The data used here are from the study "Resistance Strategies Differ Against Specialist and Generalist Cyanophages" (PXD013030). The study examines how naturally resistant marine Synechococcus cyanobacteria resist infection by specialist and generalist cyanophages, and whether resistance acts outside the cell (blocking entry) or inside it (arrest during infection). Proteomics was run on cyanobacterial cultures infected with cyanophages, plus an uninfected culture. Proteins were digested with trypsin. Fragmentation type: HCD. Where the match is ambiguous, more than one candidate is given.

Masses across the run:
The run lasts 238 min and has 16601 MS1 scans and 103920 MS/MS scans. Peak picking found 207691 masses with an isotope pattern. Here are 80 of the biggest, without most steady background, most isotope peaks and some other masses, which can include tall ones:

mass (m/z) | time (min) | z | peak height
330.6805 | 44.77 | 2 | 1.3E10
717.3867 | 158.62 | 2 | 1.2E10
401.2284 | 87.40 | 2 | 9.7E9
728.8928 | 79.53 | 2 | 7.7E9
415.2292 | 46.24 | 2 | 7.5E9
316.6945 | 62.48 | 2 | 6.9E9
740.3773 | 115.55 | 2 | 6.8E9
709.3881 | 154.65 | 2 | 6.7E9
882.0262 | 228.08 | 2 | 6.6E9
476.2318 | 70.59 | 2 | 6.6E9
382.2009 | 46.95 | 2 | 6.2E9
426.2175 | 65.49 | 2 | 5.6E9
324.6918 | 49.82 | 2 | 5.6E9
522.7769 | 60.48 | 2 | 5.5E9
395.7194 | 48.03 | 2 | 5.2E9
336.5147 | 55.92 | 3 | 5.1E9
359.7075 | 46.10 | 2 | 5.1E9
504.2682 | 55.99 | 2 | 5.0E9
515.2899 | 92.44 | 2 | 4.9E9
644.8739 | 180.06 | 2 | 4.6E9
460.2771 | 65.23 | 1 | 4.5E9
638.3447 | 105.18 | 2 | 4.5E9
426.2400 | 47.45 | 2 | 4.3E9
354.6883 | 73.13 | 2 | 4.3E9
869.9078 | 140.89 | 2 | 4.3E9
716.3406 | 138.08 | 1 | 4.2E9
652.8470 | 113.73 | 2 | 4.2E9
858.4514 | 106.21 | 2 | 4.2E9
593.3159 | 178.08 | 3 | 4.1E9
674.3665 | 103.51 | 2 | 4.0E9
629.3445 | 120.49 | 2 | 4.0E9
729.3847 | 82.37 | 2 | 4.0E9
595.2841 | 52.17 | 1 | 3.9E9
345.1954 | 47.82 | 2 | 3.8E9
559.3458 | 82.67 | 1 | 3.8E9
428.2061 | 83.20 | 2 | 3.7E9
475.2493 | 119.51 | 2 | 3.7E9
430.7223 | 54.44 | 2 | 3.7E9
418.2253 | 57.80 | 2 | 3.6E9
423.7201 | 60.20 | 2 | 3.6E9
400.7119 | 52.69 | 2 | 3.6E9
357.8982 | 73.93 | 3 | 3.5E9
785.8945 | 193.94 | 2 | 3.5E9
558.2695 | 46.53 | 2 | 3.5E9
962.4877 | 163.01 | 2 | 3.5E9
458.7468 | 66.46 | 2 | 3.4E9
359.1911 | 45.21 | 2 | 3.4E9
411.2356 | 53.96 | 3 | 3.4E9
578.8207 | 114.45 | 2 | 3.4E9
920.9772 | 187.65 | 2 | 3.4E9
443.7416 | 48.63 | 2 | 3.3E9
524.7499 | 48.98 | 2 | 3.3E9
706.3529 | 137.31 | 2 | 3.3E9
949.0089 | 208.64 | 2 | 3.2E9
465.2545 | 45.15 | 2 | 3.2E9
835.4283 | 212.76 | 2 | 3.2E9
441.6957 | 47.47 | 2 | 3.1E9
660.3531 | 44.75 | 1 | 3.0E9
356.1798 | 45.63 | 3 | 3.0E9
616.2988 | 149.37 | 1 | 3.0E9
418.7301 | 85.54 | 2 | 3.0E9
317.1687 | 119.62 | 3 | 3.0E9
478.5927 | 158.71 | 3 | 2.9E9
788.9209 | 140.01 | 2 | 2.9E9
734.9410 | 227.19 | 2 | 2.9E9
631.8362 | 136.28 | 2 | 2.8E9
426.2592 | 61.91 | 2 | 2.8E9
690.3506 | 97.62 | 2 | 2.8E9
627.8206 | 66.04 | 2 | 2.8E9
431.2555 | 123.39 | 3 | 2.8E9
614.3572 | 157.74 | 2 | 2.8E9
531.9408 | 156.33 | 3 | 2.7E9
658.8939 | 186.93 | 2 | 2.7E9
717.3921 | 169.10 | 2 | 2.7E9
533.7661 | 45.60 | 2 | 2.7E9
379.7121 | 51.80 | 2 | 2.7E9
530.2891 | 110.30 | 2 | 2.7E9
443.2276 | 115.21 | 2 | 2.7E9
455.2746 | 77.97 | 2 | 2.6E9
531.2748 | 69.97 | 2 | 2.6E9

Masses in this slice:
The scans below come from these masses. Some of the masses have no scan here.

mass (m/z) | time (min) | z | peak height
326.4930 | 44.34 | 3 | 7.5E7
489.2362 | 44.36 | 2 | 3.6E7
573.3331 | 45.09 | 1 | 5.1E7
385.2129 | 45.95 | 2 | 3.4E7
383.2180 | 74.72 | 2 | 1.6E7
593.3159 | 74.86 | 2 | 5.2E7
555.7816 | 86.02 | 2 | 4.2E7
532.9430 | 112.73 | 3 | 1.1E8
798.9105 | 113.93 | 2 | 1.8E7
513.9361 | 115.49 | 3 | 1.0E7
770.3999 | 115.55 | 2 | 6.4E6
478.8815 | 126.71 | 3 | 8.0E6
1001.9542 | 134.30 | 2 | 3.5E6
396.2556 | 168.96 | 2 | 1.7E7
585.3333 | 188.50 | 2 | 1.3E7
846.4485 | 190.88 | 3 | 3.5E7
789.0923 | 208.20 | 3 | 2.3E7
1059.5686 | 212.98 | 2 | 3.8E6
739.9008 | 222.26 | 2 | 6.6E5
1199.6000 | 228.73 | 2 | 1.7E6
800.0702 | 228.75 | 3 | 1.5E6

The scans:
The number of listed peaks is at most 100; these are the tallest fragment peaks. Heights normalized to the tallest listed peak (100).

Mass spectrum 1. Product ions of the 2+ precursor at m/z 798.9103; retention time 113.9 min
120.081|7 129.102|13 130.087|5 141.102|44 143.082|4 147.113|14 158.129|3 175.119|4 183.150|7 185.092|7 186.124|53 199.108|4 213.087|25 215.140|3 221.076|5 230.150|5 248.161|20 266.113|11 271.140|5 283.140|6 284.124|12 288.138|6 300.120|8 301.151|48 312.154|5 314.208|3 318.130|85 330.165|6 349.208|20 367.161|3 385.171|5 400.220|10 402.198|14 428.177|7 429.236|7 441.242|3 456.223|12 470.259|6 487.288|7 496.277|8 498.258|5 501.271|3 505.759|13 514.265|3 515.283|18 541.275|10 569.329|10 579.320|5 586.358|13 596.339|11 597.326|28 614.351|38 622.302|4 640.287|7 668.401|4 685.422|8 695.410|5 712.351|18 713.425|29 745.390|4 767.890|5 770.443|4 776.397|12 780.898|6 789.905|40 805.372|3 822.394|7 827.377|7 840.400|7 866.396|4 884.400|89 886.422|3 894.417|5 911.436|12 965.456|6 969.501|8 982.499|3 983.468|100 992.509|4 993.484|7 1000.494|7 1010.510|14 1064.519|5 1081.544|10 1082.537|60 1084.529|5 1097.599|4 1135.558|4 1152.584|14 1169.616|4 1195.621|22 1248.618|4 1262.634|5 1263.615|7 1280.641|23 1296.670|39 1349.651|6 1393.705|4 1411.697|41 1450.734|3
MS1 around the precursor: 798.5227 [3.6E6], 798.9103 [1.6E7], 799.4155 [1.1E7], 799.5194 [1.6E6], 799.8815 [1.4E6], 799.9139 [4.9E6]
Sequence: [Carbamidomethyl]-KDTLVVGDDTFTTK 0.85; or K[Carbamidomethyl]DTLVVGDDTFTTK 0.05
Too few site-determining ions to place the modification firmly.
Fragment assignments (best match): y(1) (147.113) | y(2) (248.161) | y(3) (349.208) | y(4) (496.277) | y(5) (597.326) | y(6) (712.351) | y(7) (827.377) | y(8) (884.400) | y(9) (983.468) | y(10) (1082.537) | y(11) (1195.621) | y(12) (1296.670) | y(13) (1411.697) | b(1) (186.124) | b(2) (301.151) | b(3) (402.198) | b(4) (515.283) | b(5) (614.351) | b(6) (713.425) | b(7) (770.443) | b(9) (1000.494) | b(11) (1248.618) | b(12) (1349.651) | y(1)-18 (129.102) | y(1)-17 (130.087) | y(2)-18 (230.150) | y(5)-18 (579.320) | y(8)-18 (866.396) | y(9)-18 (965.456) | y(10)-18 (1064.519) | b(2)-18 (283.140) | b(2)-17 (284.124) | b(3)-17 (385.171) | b(4)-17 (498.258) | b(5)-18 (596.339) | b(6)-18 (695.410) | a(1) (158.129) | a(4) (487.288) | a(5) (586.358) | a(6) (685.422) | p-18^2 (789.905) | TL internal (215.140) | DTL-18 internal (312.154) | TLV internal (314.208) | DTL internal (330.165) | DTLV internal (429.236) | F immonium (120.081)

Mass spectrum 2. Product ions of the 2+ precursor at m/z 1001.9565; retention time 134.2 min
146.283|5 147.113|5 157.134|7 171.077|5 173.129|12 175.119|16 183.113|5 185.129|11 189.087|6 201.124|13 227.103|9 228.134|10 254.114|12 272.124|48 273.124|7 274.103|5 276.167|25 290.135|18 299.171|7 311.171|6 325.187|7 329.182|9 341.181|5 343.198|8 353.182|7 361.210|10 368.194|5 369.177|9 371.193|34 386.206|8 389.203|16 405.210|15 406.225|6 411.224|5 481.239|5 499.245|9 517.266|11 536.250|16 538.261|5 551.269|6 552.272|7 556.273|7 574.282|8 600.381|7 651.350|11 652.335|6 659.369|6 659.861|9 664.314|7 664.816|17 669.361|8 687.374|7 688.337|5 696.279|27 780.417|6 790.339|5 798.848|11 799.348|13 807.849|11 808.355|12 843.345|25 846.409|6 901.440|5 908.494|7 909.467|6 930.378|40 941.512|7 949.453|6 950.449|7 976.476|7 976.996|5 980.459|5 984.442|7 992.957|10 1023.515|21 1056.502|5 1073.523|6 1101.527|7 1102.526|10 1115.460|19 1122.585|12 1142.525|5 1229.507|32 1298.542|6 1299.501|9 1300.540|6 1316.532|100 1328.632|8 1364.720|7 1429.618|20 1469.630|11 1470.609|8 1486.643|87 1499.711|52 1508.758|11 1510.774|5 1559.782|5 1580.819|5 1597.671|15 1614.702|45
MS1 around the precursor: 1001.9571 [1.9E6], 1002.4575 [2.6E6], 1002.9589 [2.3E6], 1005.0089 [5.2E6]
Sequence: TSTVQGLSNNASFC[Carbamidomethyl]METR 0.99
Fragment assignments: y(1) (175.119) | y(2) (276.167) | y(3) (405.210) | y(4) (536.250) | y(5) (696.279) | y(6) (843.345) | y(7) (930.378) | y(9) (1115.460) | y(10) (1229.507) | y(11) (1316.532) | y(12) (1429.618) | y(13) (1486.643) | y(14) (1614.702) | y(14)^2 (807.849) | b(2) (189.087) | b(3) (290.135) | b(4) (389.203) | b(5) (517.266) | b(6) (574.282) | b(7) (687.374) | b(11) (1073.523) | y(11)-17 (1299.501) | y(13)-17 (1469.630) | y(14)-17 (1597.671) | y(14)-18^2 (798.848) | y(14)-17^2 (799.348) | b(2)-18 (171.077) | b(3)-18 (272.124) | b(4)-18 (371.193) | b(5)-18 (499.245) | b(6)-18 (556.273) | b(7)-18 (669.361) | b(11)-17 (1056.502) | a(4) (361.210) | a(7) (659.369) | p-18^2 (992.957) | TV-28 internal (173.129) | TV-18 internal (183.113) | TV internal (201.124) | VQ internal (228.134) | QGL internal (299.171) | TVQ-18 internal (311.171) | TVQ internal (329.182) | TVQG internal (386.206) | y(14)^2 isotope (808.355)

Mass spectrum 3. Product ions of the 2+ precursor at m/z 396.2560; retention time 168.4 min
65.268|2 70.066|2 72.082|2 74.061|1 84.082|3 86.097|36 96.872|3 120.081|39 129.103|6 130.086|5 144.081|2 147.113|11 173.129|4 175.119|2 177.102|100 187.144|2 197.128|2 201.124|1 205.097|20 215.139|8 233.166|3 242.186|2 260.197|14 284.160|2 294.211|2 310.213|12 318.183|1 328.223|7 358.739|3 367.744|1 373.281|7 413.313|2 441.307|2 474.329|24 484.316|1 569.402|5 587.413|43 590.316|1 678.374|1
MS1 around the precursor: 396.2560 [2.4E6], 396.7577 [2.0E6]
Sequence: GFLTLLK 0.99
Fragment assignments: y(1) (147.113) | y(2) (260.197) | y(3) (373.281) | y(4) (474.329) | y(5) (587.413) | y(5)^2 (294.211) | y(6)^2 (367.744) | b(2) (205.097) | b(3) (318.183) | y(1)-18 (129.103) | y(1)-17 (130.086) | y(2)-18 (242.186) | y(5)-18 (569.402) | y(6)-18^2 (358.739) | a(2) (177.102) | LT-28 internal (187.144) | LT-18 internal (197.128) | LT internal (215.139) | LTL-18 internal (310.213) | LTL internal (328.223) | LTLL internal (441.307) | T immonium (74.061) | K-17 immonium (84.082) | L/I immonium (86.097) | F immonium (120.081)

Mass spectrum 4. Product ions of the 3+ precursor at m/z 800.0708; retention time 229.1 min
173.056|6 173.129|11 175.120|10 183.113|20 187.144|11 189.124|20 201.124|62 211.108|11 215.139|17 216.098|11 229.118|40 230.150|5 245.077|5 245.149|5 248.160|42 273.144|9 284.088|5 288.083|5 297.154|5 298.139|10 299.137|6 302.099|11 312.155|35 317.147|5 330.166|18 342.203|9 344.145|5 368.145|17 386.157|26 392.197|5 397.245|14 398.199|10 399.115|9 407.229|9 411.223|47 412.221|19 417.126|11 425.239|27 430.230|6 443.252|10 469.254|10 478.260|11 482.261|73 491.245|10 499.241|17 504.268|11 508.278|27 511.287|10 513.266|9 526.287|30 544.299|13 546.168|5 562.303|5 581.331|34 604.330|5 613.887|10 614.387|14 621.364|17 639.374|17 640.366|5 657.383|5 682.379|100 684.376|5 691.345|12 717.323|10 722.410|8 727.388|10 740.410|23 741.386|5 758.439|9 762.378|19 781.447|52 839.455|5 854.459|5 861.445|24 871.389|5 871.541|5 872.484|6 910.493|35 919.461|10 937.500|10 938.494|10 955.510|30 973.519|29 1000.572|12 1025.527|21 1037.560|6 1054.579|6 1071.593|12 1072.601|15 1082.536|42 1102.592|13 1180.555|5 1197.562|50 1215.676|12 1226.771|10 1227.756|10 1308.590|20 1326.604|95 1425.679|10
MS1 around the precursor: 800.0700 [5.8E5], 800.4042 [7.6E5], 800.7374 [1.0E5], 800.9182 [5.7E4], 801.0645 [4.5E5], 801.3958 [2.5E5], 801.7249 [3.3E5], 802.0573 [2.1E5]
Sequence: EVTLTLTNTVEDGDEVTVAYTK 0.99
Fragment assignments: y(2) (248.160) | y(3) (411.223) | y(4) (482.261) | y(5) (581.331) | y(6) (682.379) | y(7) (781.447) | y(8) (910.493) | y(9) (1025.527) | y(9)^2 (513.266) | y(10) (1082.536) | y(11) (1197.562) | y(12) (1326.604) | y(13) (1425.679) | b(2) (229.118) | b(3) (330.166) | b(4) (443.252) | b(5) (544.299) | b(6) (657.383) | b(7) (758.439) | b(8) (872.484) | b(9) (973.519) | b(10) (1072.601) | y(2)-18 (230.150) | y(11)-17 (1180.555) | y(12)-18 (1308.590) | b(2)-18 (211.108) | b(3)-18 (312.155) | b(4)-18 (425.239) | b(5)-18 (526.287) | b(6)-18 (639.374) | b(7)-18 (740.410) | b(8)-18 (854.459) | b(9)-18 (955.510) | b(10)-18 (1054.579) | a(2) (201.124) | DG internal (173.056) | TL-28 internal (187.144) | TL internal (215.139) | TN internal (216.098) | ED internal (245.077) | EDG-18 internal (284.088) | DGD internal (288.083) | TNT-18 internal (299.137) | EDG internal (302.099) | TNT internal (317.147) | VED internal (344.145) | EDGD internal (417.126) | TLTN internal (430.230)

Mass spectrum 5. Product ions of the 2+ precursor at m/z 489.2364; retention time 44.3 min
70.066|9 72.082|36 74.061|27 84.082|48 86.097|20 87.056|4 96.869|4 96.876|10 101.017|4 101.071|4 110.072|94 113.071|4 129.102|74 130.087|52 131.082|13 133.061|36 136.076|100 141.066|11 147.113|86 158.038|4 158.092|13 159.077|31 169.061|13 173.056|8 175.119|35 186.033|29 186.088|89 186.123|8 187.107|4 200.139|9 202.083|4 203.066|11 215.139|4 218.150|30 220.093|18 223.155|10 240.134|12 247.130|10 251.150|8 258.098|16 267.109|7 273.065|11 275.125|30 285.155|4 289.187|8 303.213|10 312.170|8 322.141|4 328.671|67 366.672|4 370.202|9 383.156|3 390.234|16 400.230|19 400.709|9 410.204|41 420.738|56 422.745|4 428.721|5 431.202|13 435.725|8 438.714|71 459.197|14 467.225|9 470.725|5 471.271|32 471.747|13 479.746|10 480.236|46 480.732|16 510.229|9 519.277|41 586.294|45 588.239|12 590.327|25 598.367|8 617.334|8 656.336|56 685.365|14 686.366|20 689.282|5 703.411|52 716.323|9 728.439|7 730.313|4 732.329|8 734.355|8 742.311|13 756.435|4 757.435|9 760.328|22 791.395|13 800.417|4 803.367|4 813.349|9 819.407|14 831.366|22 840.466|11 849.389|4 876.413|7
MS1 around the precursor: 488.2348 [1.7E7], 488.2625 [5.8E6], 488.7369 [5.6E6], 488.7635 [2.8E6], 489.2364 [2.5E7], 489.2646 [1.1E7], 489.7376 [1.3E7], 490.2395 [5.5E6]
Sequence: TGYHETAAK 0.90
Fragment assignments: y(1) (147.113) | y(2) (218.150) | y(3) (289.187) | y(4) (390.234) | y(5) (519.277) | y(6) (656.336) | y(6)^2 (328.671) | y(7) (819.407) | y(7)^2 (410.204) | y(8) (876.413) | y(8)^2 (438.714) | b(2) (159.077) | b(3) (322.141) | b(4) (459.197) | b(5) (588.239) | b(6) (689.282) | b(7) (760.328) | b(8) (831.366) | y(1)-18 (129.102) | y(1)-17 (130.087) | y(2)-18 (200.139) | y(4)-17^2 (187.107) | b(2)-18 (141.066) | b(7)-18 (742.311) | b(8)-18 (813.349) | a(1) (74.061) | a(2) (131.082) | a(4) (431.202) | a(7) (732.329) | a(8) (803.367) | p-18^2 (480.236) | HE internal (267.109) | K-17 immonium (84.082) | H immonium (110.072) | Y immonium (136.076)

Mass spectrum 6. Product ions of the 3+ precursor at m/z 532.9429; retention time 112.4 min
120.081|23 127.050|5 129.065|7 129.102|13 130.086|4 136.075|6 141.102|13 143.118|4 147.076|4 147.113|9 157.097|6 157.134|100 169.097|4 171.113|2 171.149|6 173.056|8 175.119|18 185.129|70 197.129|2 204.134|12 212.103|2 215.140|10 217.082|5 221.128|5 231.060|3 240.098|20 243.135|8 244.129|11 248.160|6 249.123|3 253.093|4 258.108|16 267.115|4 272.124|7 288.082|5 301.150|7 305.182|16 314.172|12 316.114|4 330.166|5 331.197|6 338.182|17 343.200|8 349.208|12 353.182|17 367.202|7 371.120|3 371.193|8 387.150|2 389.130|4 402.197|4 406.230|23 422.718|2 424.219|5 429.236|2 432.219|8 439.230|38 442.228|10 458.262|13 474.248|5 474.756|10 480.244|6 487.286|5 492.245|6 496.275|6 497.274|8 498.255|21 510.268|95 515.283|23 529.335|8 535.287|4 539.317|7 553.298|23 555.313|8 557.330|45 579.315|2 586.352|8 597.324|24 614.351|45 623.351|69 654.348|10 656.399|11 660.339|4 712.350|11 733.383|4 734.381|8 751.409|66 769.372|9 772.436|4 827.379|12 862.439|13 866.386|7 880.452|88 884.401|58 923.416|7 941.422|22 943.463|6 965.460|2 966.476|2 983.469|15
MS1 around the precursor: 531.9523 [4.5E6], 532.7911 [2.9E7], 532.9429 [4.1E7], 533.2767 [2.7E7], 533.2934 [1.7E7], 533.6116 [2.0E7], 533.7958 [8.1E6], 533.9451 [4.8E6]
The same neutral mass as scan 1, in a different charge state. Recurring here: scan 1's y(2), y(3), y(4), y(5), y(6), y(7), y(8) and y(9).
Sequence: [Carbamidomethyl]-KDTLVVGDDTFTTK 0.60; or K[Carbamidomethyl]DTLVVGDDTFTTK 0.10
Too few site-determining ions to place the modification firmly.
Fragment assignments (best match): y(1) (147.113) | y(2) (248.160) | y(3) (349.208) | y(4) (496.275) | y(5) (597.324) | y(6) (712.350) | y(7) (827.379) | y(8) (884.401) | y(9) (983.469) | b(2) (301.150) | b(3) (402.197) | b(4) (515.283) | b(5) (614.351) | y(1)-18 (129.102) | y(1)-17 (130.086) | y(3)-18 (331.197) | y(5)-18 (579.315) | y(8)-18 (866.386) | y(9)-18 (965.460) | b(4)-18 (497.274) | b(4)-17 (498.255) | a(4) (487.286) | a(5) (586.352) | VGD internal (272.124) | GDD internal (288.082) | DTL internal (330.166) | VVGD internal (371.193) | VGDD internal (387.150) | GDDT internal (389.130) | DTLV internal (429.236) | F immonium (120.081)

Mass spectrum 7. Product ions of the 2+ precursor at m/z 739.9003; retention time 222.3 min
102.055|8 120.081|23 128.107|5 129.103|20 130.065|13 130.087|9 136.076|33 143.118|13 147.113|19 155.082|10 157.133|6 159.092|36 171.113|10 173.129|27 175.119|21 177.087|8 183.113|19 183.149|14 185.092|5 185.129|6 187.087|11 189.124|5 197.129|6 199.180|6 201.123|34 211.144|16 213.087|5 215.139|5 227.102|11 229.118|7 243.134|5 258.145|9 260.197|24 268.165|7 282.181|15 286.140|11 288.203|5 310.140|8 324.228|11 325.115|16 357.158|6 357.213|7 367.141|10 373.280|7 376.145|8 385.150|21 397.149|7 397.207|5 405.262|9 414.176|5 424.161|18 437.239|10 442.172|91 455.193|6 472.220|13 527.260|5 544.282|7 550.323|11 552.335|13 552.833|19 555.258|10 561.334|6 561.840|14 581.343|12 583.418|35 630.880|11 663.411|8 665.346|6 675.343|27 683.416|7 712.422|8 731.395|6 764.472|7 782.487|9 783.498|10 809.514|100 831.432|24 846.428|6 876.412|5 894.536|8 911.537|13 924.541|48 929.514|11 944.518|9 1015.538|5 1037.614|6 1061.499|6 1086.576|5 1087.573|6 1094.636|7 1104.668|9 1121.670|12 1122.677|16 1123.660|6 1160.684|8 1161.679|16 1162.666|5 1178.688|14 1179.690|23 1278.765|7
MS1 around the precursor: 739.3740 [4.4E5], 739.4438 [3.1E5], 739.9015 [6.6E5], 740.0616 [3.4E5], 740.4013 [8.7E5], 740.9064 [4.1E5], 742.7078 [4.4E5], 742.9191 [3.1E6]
Sequence: [Gln->pyro-Glu]-QSWGLDPEPLILK 0.99
Fragment assignments: y(1) (147.113) | y(2) (260.197) | y(3) (373.280) | y(5) (583.418) | y(7) (809.514) | y(7)^2 (405.262) | y(8) (924.541) | y(10) (1094.636) | b(3) (385.150) | b(4) (442.172) | b(5) (555.258) | y(1)-18 (129.103) | y(1)-17 (130.087) | b(3)-18 (367.141) | b(4)-18 (424.161) | a(3) (357.158) | a(4) (414.176) | a(5) (527.260) | GLD internal (286.140) | PLI internal (324.228) | PEPL internal (437.239) | WGLD internal (472.220) | PEPLI internal (550.323) | PEPLIL internal (663.411) | E immonium (102.055) | W immonium (159.092)

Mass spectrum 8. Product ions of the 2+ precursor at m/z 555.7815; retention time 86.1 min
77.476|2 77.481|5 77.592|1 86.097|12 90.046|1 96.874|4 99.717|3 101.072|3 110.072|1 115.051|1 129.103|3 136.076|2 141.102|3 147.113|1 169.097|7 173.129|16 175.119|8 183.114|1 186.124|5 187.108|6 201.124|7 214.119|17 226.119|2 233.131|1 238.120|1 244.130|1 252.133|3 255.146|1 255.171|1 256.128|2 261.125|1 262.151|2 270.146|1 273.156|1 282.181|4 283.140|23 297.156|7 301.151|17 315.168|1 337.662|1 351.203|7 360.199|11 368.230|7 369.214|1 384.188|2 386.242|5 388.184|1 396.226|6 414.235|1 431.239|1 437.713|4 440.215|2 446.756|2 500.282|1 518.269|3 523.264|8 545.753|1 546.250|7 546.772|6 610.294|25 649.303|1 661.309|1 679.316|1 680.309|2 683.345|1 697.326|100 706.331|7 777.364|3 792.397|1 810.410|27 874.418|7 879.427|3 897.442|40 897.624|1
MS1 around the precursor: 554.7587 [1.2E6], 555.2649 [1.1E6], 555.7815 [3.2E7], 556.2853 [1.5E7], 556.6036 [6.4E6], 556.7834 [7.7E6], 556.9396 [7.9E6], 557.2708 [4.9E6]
Sequence: GGVSISSYGQR 0.99
Fragment assignments: y(1) (175.119) | y(3) (360.199) | y(4) (523.264) | y(5) (610.294) | y(6) (697.326) | y(7) (810.410) | y(8) (897.442) | b(2) (115.051) | b(3) (214.119) | b(4) (301.151) | b(5) (414.235) | y(6)-18 (679.316) | y(7)-18 (792.397) | y(8)-18 (879.427) | y(8)-18^2 (440.215) | y(10)-18^2 (518.269) | b(4)-18 (283.140) | b(5)-18 (396.226) | a(3) (186.124) | a(4) (273.156) | a(5) (386.242) | p-18^2 (546.772) | VS-18 internal (169.097) | SI-28 internal (173.129) | SI-18 internal (183.114) | VS internal (187.108) | SI internal (201.124) | GVS-18 internal (226.119) | GVS internal (244.130) | L/I immonium (86.097) | Q immonium (101.072) | Y immonium (136.076)

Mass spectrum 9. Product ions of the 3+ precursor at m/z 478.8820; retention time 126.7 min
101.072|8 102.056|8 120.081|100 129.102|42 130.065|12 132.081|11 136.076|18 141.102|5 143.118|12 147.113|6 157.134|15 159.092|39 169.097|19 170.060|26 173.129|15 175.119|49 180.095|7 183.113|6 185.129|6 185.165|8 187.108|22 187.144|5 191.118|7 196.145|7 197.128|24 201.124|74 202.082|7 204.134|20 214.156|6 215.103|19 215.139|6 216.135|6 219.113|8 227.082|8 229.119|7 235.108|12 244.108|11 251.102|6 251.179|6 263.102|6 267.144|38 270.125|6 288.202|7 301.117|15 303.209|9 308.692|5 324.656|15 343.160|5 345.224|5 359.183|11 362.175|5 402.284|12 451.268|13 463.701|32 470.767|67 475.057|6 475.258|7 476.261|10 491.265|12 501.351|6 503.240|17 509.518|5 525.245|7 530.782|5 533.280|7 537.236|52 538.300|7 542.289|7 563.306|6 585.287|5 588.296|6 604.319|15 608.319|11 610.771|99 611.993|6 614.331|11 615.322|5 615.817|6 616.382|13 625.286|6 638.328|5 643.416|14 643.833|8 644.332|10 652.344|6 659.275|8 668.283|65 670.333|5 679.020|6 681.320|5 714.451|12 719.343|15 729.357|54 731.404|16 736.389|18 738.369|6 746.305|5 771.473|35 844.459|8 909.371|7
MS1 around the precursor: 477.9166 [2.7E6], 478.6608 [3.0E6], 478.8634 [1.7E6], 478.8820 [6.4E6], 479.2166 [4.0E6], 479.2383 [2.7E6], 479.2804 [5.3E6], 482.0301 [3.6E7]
Sequence: VDFFYDDSRDR 0.99
Fragment assignments: y(1) (175.119) | y(4) (533.280) | y(4)^2 (267.144) | y(5)^2 (324.656) | y(7)^2 (463.701) | y(8)^2 (537.236) | y(9)^2 (610.771) | y(10)^2 (668.283) | b(2) (215.103) | b(3) (362.175) | y(6)-17 (746.305) | y(7)-17 (909.371) | y(10)-18^2 (659.275) | a(2) (187.108) | F immonium (120.081) | Y immonium (136.076)

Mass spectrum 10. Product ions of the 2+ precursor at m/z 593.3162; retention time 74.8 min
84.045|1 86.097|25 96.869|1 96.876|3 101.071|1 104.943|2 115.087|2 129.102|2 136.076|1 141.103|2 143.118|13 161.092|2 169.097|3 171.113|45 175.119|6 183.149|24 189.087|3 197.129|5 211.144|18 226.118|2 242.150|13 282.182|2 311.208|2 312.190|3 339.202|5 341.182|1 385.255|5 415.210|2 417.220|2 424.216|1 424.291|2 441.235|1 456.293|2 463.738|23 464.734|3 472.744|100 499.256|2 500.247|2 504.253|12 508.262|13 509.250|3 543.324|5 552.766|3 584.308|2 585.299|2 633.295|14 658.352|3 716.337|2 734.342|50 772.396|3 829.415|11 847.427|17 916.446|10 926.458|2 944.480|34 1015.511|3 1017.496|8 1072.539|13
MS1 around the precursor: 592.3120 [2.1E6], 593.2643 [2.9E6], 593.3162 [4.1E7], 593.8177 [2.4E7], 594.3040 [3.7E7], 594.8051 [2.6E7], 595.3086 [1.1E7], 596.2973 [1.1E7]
Sequence: IGAPLTESNQR 0.99
Fragment assignments: y(1) (175.119) | y(3) (417.220) | y(4) (504.253) | y(5) (633.295) | y(6) (734.342) | y(7) (847.427) | y(7)^2 (424.216) | y(8) (944.480) | y(8)^2 (472.744) | y(9) (1015.511) | y(9)^2 (508.262) | y(10) (1072.539) | b(2) (171.113) | b(3) (242.150) | b(4) (339.202) | y(6)-18 (716.337) | y(7)-18 (829.415) | y(7)-18^2 (415.210) | y(8)-18^2 (463.738) | y(9)-18^2 (499.256) | a(2) (143.118) | a(4) (311.208) | p-18^2 (584.308) | AP-28 internal (141.103) | AP internal (169.097) | PL-28 internal (183.149) | PL internal (211.144) | GAP internal (226.118) | APL internal (282.182) | PLT internal (312.190) | PLTE internal (441.235) | E-18 immonium (84.045) | L/I immonium (86.097) | Q immonium (101.071)

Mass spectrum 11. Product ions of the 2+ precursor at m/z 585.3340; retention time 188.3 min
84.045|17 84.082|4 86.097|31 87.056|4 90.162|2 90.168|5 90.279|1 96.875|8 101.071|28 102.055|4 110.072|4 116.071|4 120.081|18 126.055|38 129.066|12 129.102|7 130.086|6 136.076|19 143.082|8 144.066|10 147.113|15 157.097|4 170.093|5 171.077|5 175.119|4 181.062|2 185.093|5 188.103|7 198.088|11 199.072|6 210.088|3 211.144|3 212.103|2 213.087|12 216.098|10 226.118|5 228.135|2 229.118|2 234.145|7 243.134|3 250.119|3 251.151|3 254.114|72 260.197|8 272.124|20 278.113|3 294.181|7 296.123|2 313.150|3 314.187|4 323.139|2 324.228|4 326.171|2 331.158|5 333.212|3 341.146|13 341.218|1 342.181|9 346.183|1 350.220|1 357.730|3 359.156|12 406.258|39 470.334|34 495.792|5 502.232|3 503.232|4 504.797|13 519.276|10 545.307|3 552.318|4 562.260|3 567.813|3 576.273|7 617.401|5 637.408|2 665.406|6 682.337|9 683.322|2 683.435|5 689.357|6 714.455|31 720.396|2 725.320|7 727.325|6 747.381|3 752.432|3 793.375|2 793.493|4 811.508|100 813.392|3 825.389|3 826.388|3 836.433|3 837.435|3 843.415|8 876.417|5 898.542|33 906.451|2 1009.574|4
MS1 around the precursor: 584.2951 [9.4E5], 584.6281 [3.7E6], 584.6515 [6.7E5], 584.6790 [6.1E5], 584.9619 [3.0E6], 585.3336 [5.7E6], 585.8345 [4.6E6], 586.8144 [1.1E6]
Sequence: [Acetyl]-TQSPPFPLLK 0.99
Fragment assignments: y(1) (147.113) | y(2) (260.197) | y(4) (470.334) | y(5) (617.401) | y(6) (714.455) | y(6)^2 (357.730) | y(7) (811.508) | y(7)^2 (406.258) | y(8) (898.542) | b(1) (144.066) | b(2) (272.124) | b(3) (359.156) | y(1)-18 (129.102) | y(1)-17 (130.086) | y(9)-17 (1009.574) | y(9)-18^2 (504.797) | b(2)-18 (254.114) | b(3)-18 (341.146) | a(1) (116.071) | a(3) (331.158) | SP-28 internal (157.097) | SP internal (185.093) | QS-28 internal (188.103) | QS-18 internal (198.088) | PL internal (211.144) | QS internal (216.098) | QSP internal (313.150) | PLL internal (324.228) | PPF internal (342.181) | PPFPL internal (552.318) | PPFPLL internal (665.406) | Q-17 immonium (84.045) | K-17 immonium (84.082) | L/I immonium (86.097) | Q immonium (101.071) | F immonium (120.081)

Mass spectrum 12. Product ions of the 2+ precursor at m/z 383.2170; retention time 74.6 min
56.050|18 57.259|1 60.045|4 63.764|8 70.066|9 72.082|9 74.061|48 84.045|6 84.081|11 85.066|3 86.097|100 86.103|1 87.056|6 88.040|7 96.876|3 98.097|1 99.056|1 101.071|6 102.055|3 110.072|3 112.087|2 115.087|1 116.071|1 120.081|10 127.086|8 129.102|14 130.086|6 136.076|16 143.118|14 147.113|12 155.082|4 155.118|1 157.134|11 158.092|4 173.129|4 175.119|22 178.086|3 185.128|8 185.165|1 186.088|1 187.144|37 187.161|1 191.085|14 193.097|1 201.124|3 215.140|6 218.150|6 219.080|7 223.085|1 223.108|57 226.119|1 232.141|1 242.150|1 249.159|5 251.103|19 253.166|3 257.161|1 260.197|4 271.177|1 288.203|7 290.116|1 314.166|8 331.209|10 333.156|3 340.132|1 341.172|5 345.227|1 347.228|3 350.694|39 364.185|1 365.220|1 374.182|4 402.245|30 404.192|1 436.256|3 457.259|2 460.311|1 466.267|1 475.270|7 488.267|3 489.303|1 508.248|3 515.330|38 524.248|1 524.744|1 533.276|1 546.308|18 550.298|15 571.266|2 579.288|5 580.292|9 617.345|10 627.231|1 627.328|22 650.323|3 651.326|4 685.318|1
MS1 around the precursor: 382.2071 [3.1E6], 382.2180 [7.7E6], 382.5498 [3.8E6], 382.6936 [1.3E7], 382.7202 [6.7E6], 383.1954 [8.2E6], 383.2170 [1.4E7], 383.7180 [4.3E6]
Sequence: SYIAGVR 0.75
Fragment assignments: y(1) (175.119) | y(3) (331.209) | y(4) (402.245) | y(5) (515.330) | b(2) (251.103) | b(3) (364.185) | y(1)-17 (158.092) | y(2)-17 (257.161) | a(1) (60.045) | a(2) (223.108) | IAG internal (242.150) | V immonium (72.082) | L/I immonium (86.097) | R-17 immonium (112.087) | Y immonium (136.076)

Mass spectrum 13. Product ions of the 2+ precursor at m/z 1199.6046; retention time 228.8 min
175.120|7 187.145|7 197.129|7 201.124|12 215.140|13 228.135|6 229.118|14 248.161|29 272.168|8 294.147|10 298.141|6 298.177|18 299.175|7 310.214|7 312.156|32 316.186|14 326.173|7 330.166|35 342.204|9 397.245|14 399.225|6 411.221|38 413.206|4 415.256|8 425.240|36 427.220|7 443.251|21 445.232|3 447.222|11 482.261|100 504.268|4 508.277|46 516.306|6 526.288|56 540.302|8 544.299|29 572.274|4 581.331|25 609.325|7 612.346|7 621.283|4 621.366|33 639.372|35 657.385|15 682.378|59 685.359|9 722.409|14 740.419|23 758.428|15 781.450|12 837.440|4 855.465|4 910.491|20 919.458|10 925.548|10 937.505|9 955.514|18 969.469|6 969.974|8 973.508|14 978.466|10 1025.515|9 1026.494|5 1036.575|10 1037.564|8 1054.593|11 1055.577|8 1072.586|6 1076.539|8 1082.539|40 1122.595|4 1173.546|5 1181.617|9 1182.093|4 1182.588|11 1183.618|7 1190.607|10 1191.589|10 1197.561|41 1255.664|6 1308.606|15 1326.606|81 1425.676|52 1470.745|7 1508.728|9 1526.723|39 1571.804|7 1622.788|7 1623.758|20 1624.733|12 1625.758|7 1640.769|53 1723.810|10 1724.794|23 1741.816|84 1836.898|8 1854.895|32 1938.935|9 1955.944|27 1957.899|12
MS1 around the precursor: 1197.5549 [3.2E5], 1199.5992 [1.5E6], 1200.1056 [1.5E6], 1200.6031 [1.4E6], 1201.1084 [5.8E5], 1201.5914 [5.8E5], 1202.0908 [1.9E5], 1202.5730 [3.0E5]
The same neutral mass as scan 4, in a different charge state and at about the same time. Recurring here: scan 4's y(6), y(7), y(8), y(9), y(10), y(11), y(12) and y(13).
Sequence: EVTLTLTNTVEDGDEVTVAYTK 0.99
Fragment assignments: y(2) (248.161) | y(3) (411.221) | y(4) (482.261) | y(5) (581.331) | y(6) (682.378) | y(7) (781.450) | y(8) (910.491) | y(9) (1025.515) | y(10) (1082.539) | y(11) (1197.561) | y(12) (1326.606) | y(13) (1425.676) | y(14) (1526.723) | y(15) (1640.769) | y(16) (1741.816) | y(17) (1854.895) | y(18) (1955.944) | b(2) (229.118) | b(3) (330.166) | b(4) (443.251) | b(5) (544.299) | b(6) (657.385) | b(7) (758.428) | b(10) (1072.586) | y(12)-18 (1308.606) | y(16)-18 (1723.810) | y(16)-17 (1724.794) | y(17)-18 (1836.898) | y(18)-17 (1938.935) | y(18)-18^2 (969.469) | y(20)-18^2 (1076.539) | b(3)-18 (312.156) | b(4)-18 (425.240) | b(5)-18 (526.288) | b(6)-18 (639.372) | b(7)-18 (740.419) | b(9)-18 (955.514) | b(11)-18 (1183.618) | a(2) (201.124) | a(4) (415.256) | a(5) (516.306) | TL-28 internal (187.145) | TL-18 internal (197.129) | TL internal (215.140) | TLT-18 internal (298.177) | TLT internal (316.186) | y(18)-18^2 isotope (969.974)

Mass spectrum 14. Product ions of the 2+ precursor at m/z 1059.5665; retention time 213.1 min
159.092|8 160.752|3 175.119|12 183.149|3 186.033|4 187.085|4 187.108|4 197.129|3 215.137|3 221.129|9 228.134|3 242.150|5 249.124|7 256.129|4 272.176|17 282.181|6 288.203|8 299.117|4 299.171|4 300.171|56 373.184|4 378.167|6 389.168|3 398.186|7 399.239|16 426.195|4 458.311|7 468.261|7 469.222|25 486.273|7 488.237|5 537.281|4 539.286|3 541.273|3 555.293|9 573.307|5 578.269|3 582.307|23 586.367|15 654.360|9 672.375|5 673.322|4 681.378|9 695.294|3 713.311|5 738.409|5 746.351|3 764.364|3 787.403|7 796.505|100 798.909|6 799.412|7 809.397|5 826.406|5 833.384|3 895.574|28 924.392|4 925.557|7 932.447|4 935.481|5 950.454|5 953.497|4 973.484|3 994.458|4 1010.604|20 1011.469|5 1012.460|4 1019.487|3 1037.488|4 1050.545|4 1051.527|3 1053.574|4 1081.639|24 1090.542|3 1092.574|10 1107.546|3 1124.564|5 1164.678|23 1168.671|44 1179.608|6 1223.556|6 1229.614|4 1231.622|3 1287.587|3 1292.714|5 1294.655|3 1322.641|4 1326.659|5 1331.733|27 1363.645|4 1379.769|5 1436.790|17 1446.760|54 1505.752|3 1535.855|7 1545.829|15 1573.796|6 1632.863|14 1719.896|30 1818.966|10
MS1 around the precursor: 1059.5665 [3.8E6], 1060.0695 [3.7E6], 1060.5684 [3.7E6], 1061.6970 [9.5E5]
Sequence: LWVSSVDYSADVPIGAGILR 0.99
Fragment assignments: y(1) (175.119) | y(2) (288.203) | y(4) (458.311) | y(6) (586.367) | y(8) (796.505) | y(9) (895.574) | y(10) (1010.604) | y(11) (1081.639) | y(12) (1168.671) | y(13) (1331.733) | y(14) (1446.760) | y(15) (1545.829) | y(16) (1632.863) | y(17) (1719.896) | y(18) (1818.966) | b(2) (300.171) | b(3) (399.239) | b(4) (486.273) | b(5) (573.307) | b(6) (672.375) | b(7) (787.403) | b(9) (1037.488) | b(11) (1223.556) | b(4)-18 (468.261) | b(5)-18 (555.293) | b(6)-18 (654.360) | b(8)-18 (932.447) | b(9)-18 (1019.487) | a(2) (272.176) | VS internal (187.108) | VP internal (197.129) | IGA internal (242.150) | IGAG internal (299.171) | VDY internal (378.167) | SSVD internal (389.168) | W immonium (159.092)

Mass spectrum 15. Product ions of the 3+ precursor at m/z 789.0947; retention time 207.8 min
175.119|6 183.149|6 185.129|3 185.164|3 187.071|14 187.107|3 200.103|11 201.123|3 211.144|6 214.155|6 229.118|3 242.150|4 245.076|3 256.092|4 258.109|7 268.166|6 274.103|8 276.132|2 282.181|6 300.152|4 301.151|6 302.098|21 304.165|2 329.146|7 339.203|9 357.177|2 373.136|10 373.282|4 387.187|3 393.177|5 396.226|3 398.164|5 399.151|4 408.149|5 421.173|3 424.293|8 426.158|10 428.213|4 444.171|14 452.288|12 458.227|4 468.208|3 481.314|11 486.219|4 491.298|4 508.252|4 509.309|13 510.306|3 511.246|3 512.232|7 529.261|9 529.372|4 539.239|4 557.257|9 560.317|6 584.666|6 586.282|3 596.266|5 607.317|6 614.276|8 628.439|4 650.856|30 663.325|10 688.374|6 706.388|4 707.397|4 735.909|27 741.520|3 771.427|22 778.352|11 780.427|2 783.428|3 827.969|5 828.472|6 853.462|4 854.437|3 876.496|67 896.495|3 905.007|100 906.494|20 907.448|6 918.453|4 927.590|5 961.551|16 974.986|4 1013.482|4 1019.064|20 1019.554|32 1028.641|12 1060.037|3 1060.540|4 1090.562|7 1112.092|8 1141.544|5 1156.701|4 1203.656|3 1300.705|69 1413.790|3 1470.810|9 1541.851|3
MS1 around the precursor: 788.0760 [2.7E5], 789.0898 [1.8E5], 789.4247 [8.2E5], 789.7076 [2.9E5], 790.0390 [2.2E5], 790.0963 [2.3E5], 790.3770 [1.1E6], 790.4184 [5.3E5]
Sequence: AAGEDLGPLAGLPLAIKDNLC[Carbamidomethyl]TR 0.99
Fragment assignments: y(1) (175.119) | y(5) (663.325) | y(6) (778.352) | y(9) (1090.562) | y(10) (1203.656) | y(11) (1300.705) | y(11)^2 (650.856) | y(12) (1413.790) | y(12)^2 (707.397) | y(13) (1470.810) | y(13)^2 (735.909) | y(14) (1541.851) | y(14)^2 (771.427) | y(15)^2 (827.969) | y(16)^2 (876.496) | y(17)^2 (905.007) | y(18)^2 (961.551) | y(19)^2 (1019.064) | y(21)^2 (1112.092) | b(3) (200.103) | b(4) (329.146) | b(5) (444.171) | b(6) (557.257) | b(7) (614.276) | y(17)-17^2 (896.495) | b(5)-18 (426.158) | b(7)-18 (596.266) | a(4) (301.151) | a(6) (529.261) | a(7) (586.282) | PL-28 internal (183.149) | LA internal (185.129) | GE internal (187.071) | DL-28 internal (201.123) | PL internal (211.144) | DL internal (229.118) | LAG internal (242.150) | ED internal (245.076) | AGE internal (258.109) | LGP internal (268.166) | PLA internal (282.181) | GED internal (302.098) | GPLA internal (339.203) | AGED internal (373.136) | PLAGL internal (452.288) | y(15)^2 isotope (828.472)

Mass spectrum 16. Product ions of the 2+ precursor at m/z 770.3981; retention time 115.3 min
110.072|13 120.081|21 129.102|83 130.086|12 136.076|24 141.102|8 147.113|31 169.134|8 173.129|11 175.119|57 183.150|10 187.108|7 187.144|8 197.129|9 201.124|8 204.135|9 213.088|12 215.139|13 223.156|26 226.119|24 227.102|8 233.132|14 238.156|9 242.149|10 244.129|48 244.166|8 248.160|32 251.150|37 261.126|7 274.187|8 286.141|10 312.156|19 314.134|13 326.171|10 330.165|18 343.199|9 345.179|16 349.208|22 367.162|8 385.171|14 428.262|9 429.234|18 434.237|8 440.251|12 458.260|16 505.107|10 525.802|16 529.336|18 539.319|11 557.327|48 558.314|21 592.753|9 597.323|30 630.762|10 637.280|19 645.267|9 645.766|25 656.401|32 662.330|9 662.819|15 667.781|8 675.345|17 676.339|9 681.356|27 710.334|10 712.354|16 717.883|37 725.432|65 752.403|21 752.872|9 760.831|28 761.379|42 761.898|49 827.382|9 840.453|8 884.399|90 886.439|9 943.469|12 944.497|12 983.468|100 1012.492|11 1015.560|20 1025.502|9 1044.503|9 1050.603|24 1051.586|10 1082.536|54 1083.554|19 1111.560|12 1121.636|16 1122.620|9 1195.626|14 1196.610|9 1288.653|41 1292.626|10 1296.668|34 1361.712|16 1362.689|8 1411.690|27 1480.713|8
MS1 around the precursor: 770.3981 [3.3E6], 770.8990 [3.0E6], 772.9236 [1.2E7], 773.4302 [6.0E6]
Compared with scan 1, this peptide measures about 57.02 Da lighter. The peaks in common include scan 1's y(6), y(7), y(8), y(9), y(10), y(11), y(12) and y(13). Shifted by that mass: scan 1's b(2) to 244.129, b(3) to 345.179, b(4) to 458.260, b(5) to 557.327, b(6) to 656.401.
Sequence: KDTLVVGDDTFTTK 0.99
Fragment assignments: y(1) (147.113) | y(2) (248.160) | y(3) (349.208) | y(5) (597.323) | y(6) (712.354) | y(7) (827.382) | y(8) (884.399) | y(9) (983.468) | y(10) (1082.536) | y(11) (1195.626) | y(12) (1296.668) | y(13) (1411.690) | b(2) (244.129) | b(3) (345.179) | b(4) (458.260) | b(5) (557.327) | b(6) (656.401) | b(9) (943.469) | b(10) (1044.503) | b(12) (1292.626) | y(1)-18 (129.102) | y(1)-17 (130.086) | b(2)-18 (226.119) | b(2)-17 (227.102) | b(4)-18 (440.251) | b(5)-18 (539.319) | a(5) (529.336) | p-18^2 (761.379) | p-17^2 (761.898) | TL-28 internal (187.144) | TL-18 internal (197.129) | TL internal (215.139) | DTL-18 internal (312.156) | DTL internal (330.165) | DTLV internal (429.234) | F immonium (120.081)

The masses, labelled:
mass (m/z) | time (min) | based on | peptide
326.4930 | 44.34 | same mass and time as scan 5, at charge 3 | TGYHETAAK
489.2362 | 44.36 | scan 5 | TGYHETAAK
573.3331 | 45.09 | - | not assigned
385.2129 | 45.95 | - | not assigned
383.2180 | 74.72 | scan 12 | SYIAGVR (uncertain)
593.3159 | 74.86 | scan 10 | IGAPLTESNQR
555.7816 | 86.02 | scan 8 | GGVSISSYGQR
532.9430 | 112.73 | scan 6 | [Carbamidomethyl]-KDTLVVGDDTFTTK (uncertain)
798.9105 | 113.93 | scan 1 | [Carbamidomethyl]-KDTLVVGDDTFTTK (site uncertain)
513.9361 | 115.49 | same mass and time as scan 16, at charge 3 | KDTLVVGDDTFTTK
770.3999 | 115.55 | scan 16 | KDTLVVGDDTFTTK
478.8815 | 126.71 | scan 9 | VDFFYDDSRDR
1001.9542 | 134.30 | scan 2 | TSTVQGLSNNASFC[Carbamidomethyl]METR
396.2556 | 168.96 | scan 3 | GFLTLLK
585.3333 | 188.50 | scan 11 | [Acetyl]-TQSPPFPLLK
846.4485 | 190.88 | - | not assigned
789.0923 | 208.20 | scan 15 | AAGEDLGPLAGLPLAIKDNLC[Carbamidomethyl]TR
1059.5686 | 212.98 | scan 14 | LWVSSVDYSADVPIGAGILR
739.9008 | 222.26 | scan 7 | [Gln->pyro-Glu]-QSWGLDPEPLILK
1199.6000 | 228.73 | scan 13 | EVTLTLTNTVEDGDEVTVAYTK
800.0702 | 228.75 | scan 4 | EVTLTLTNTVEDGDEVTVAYTK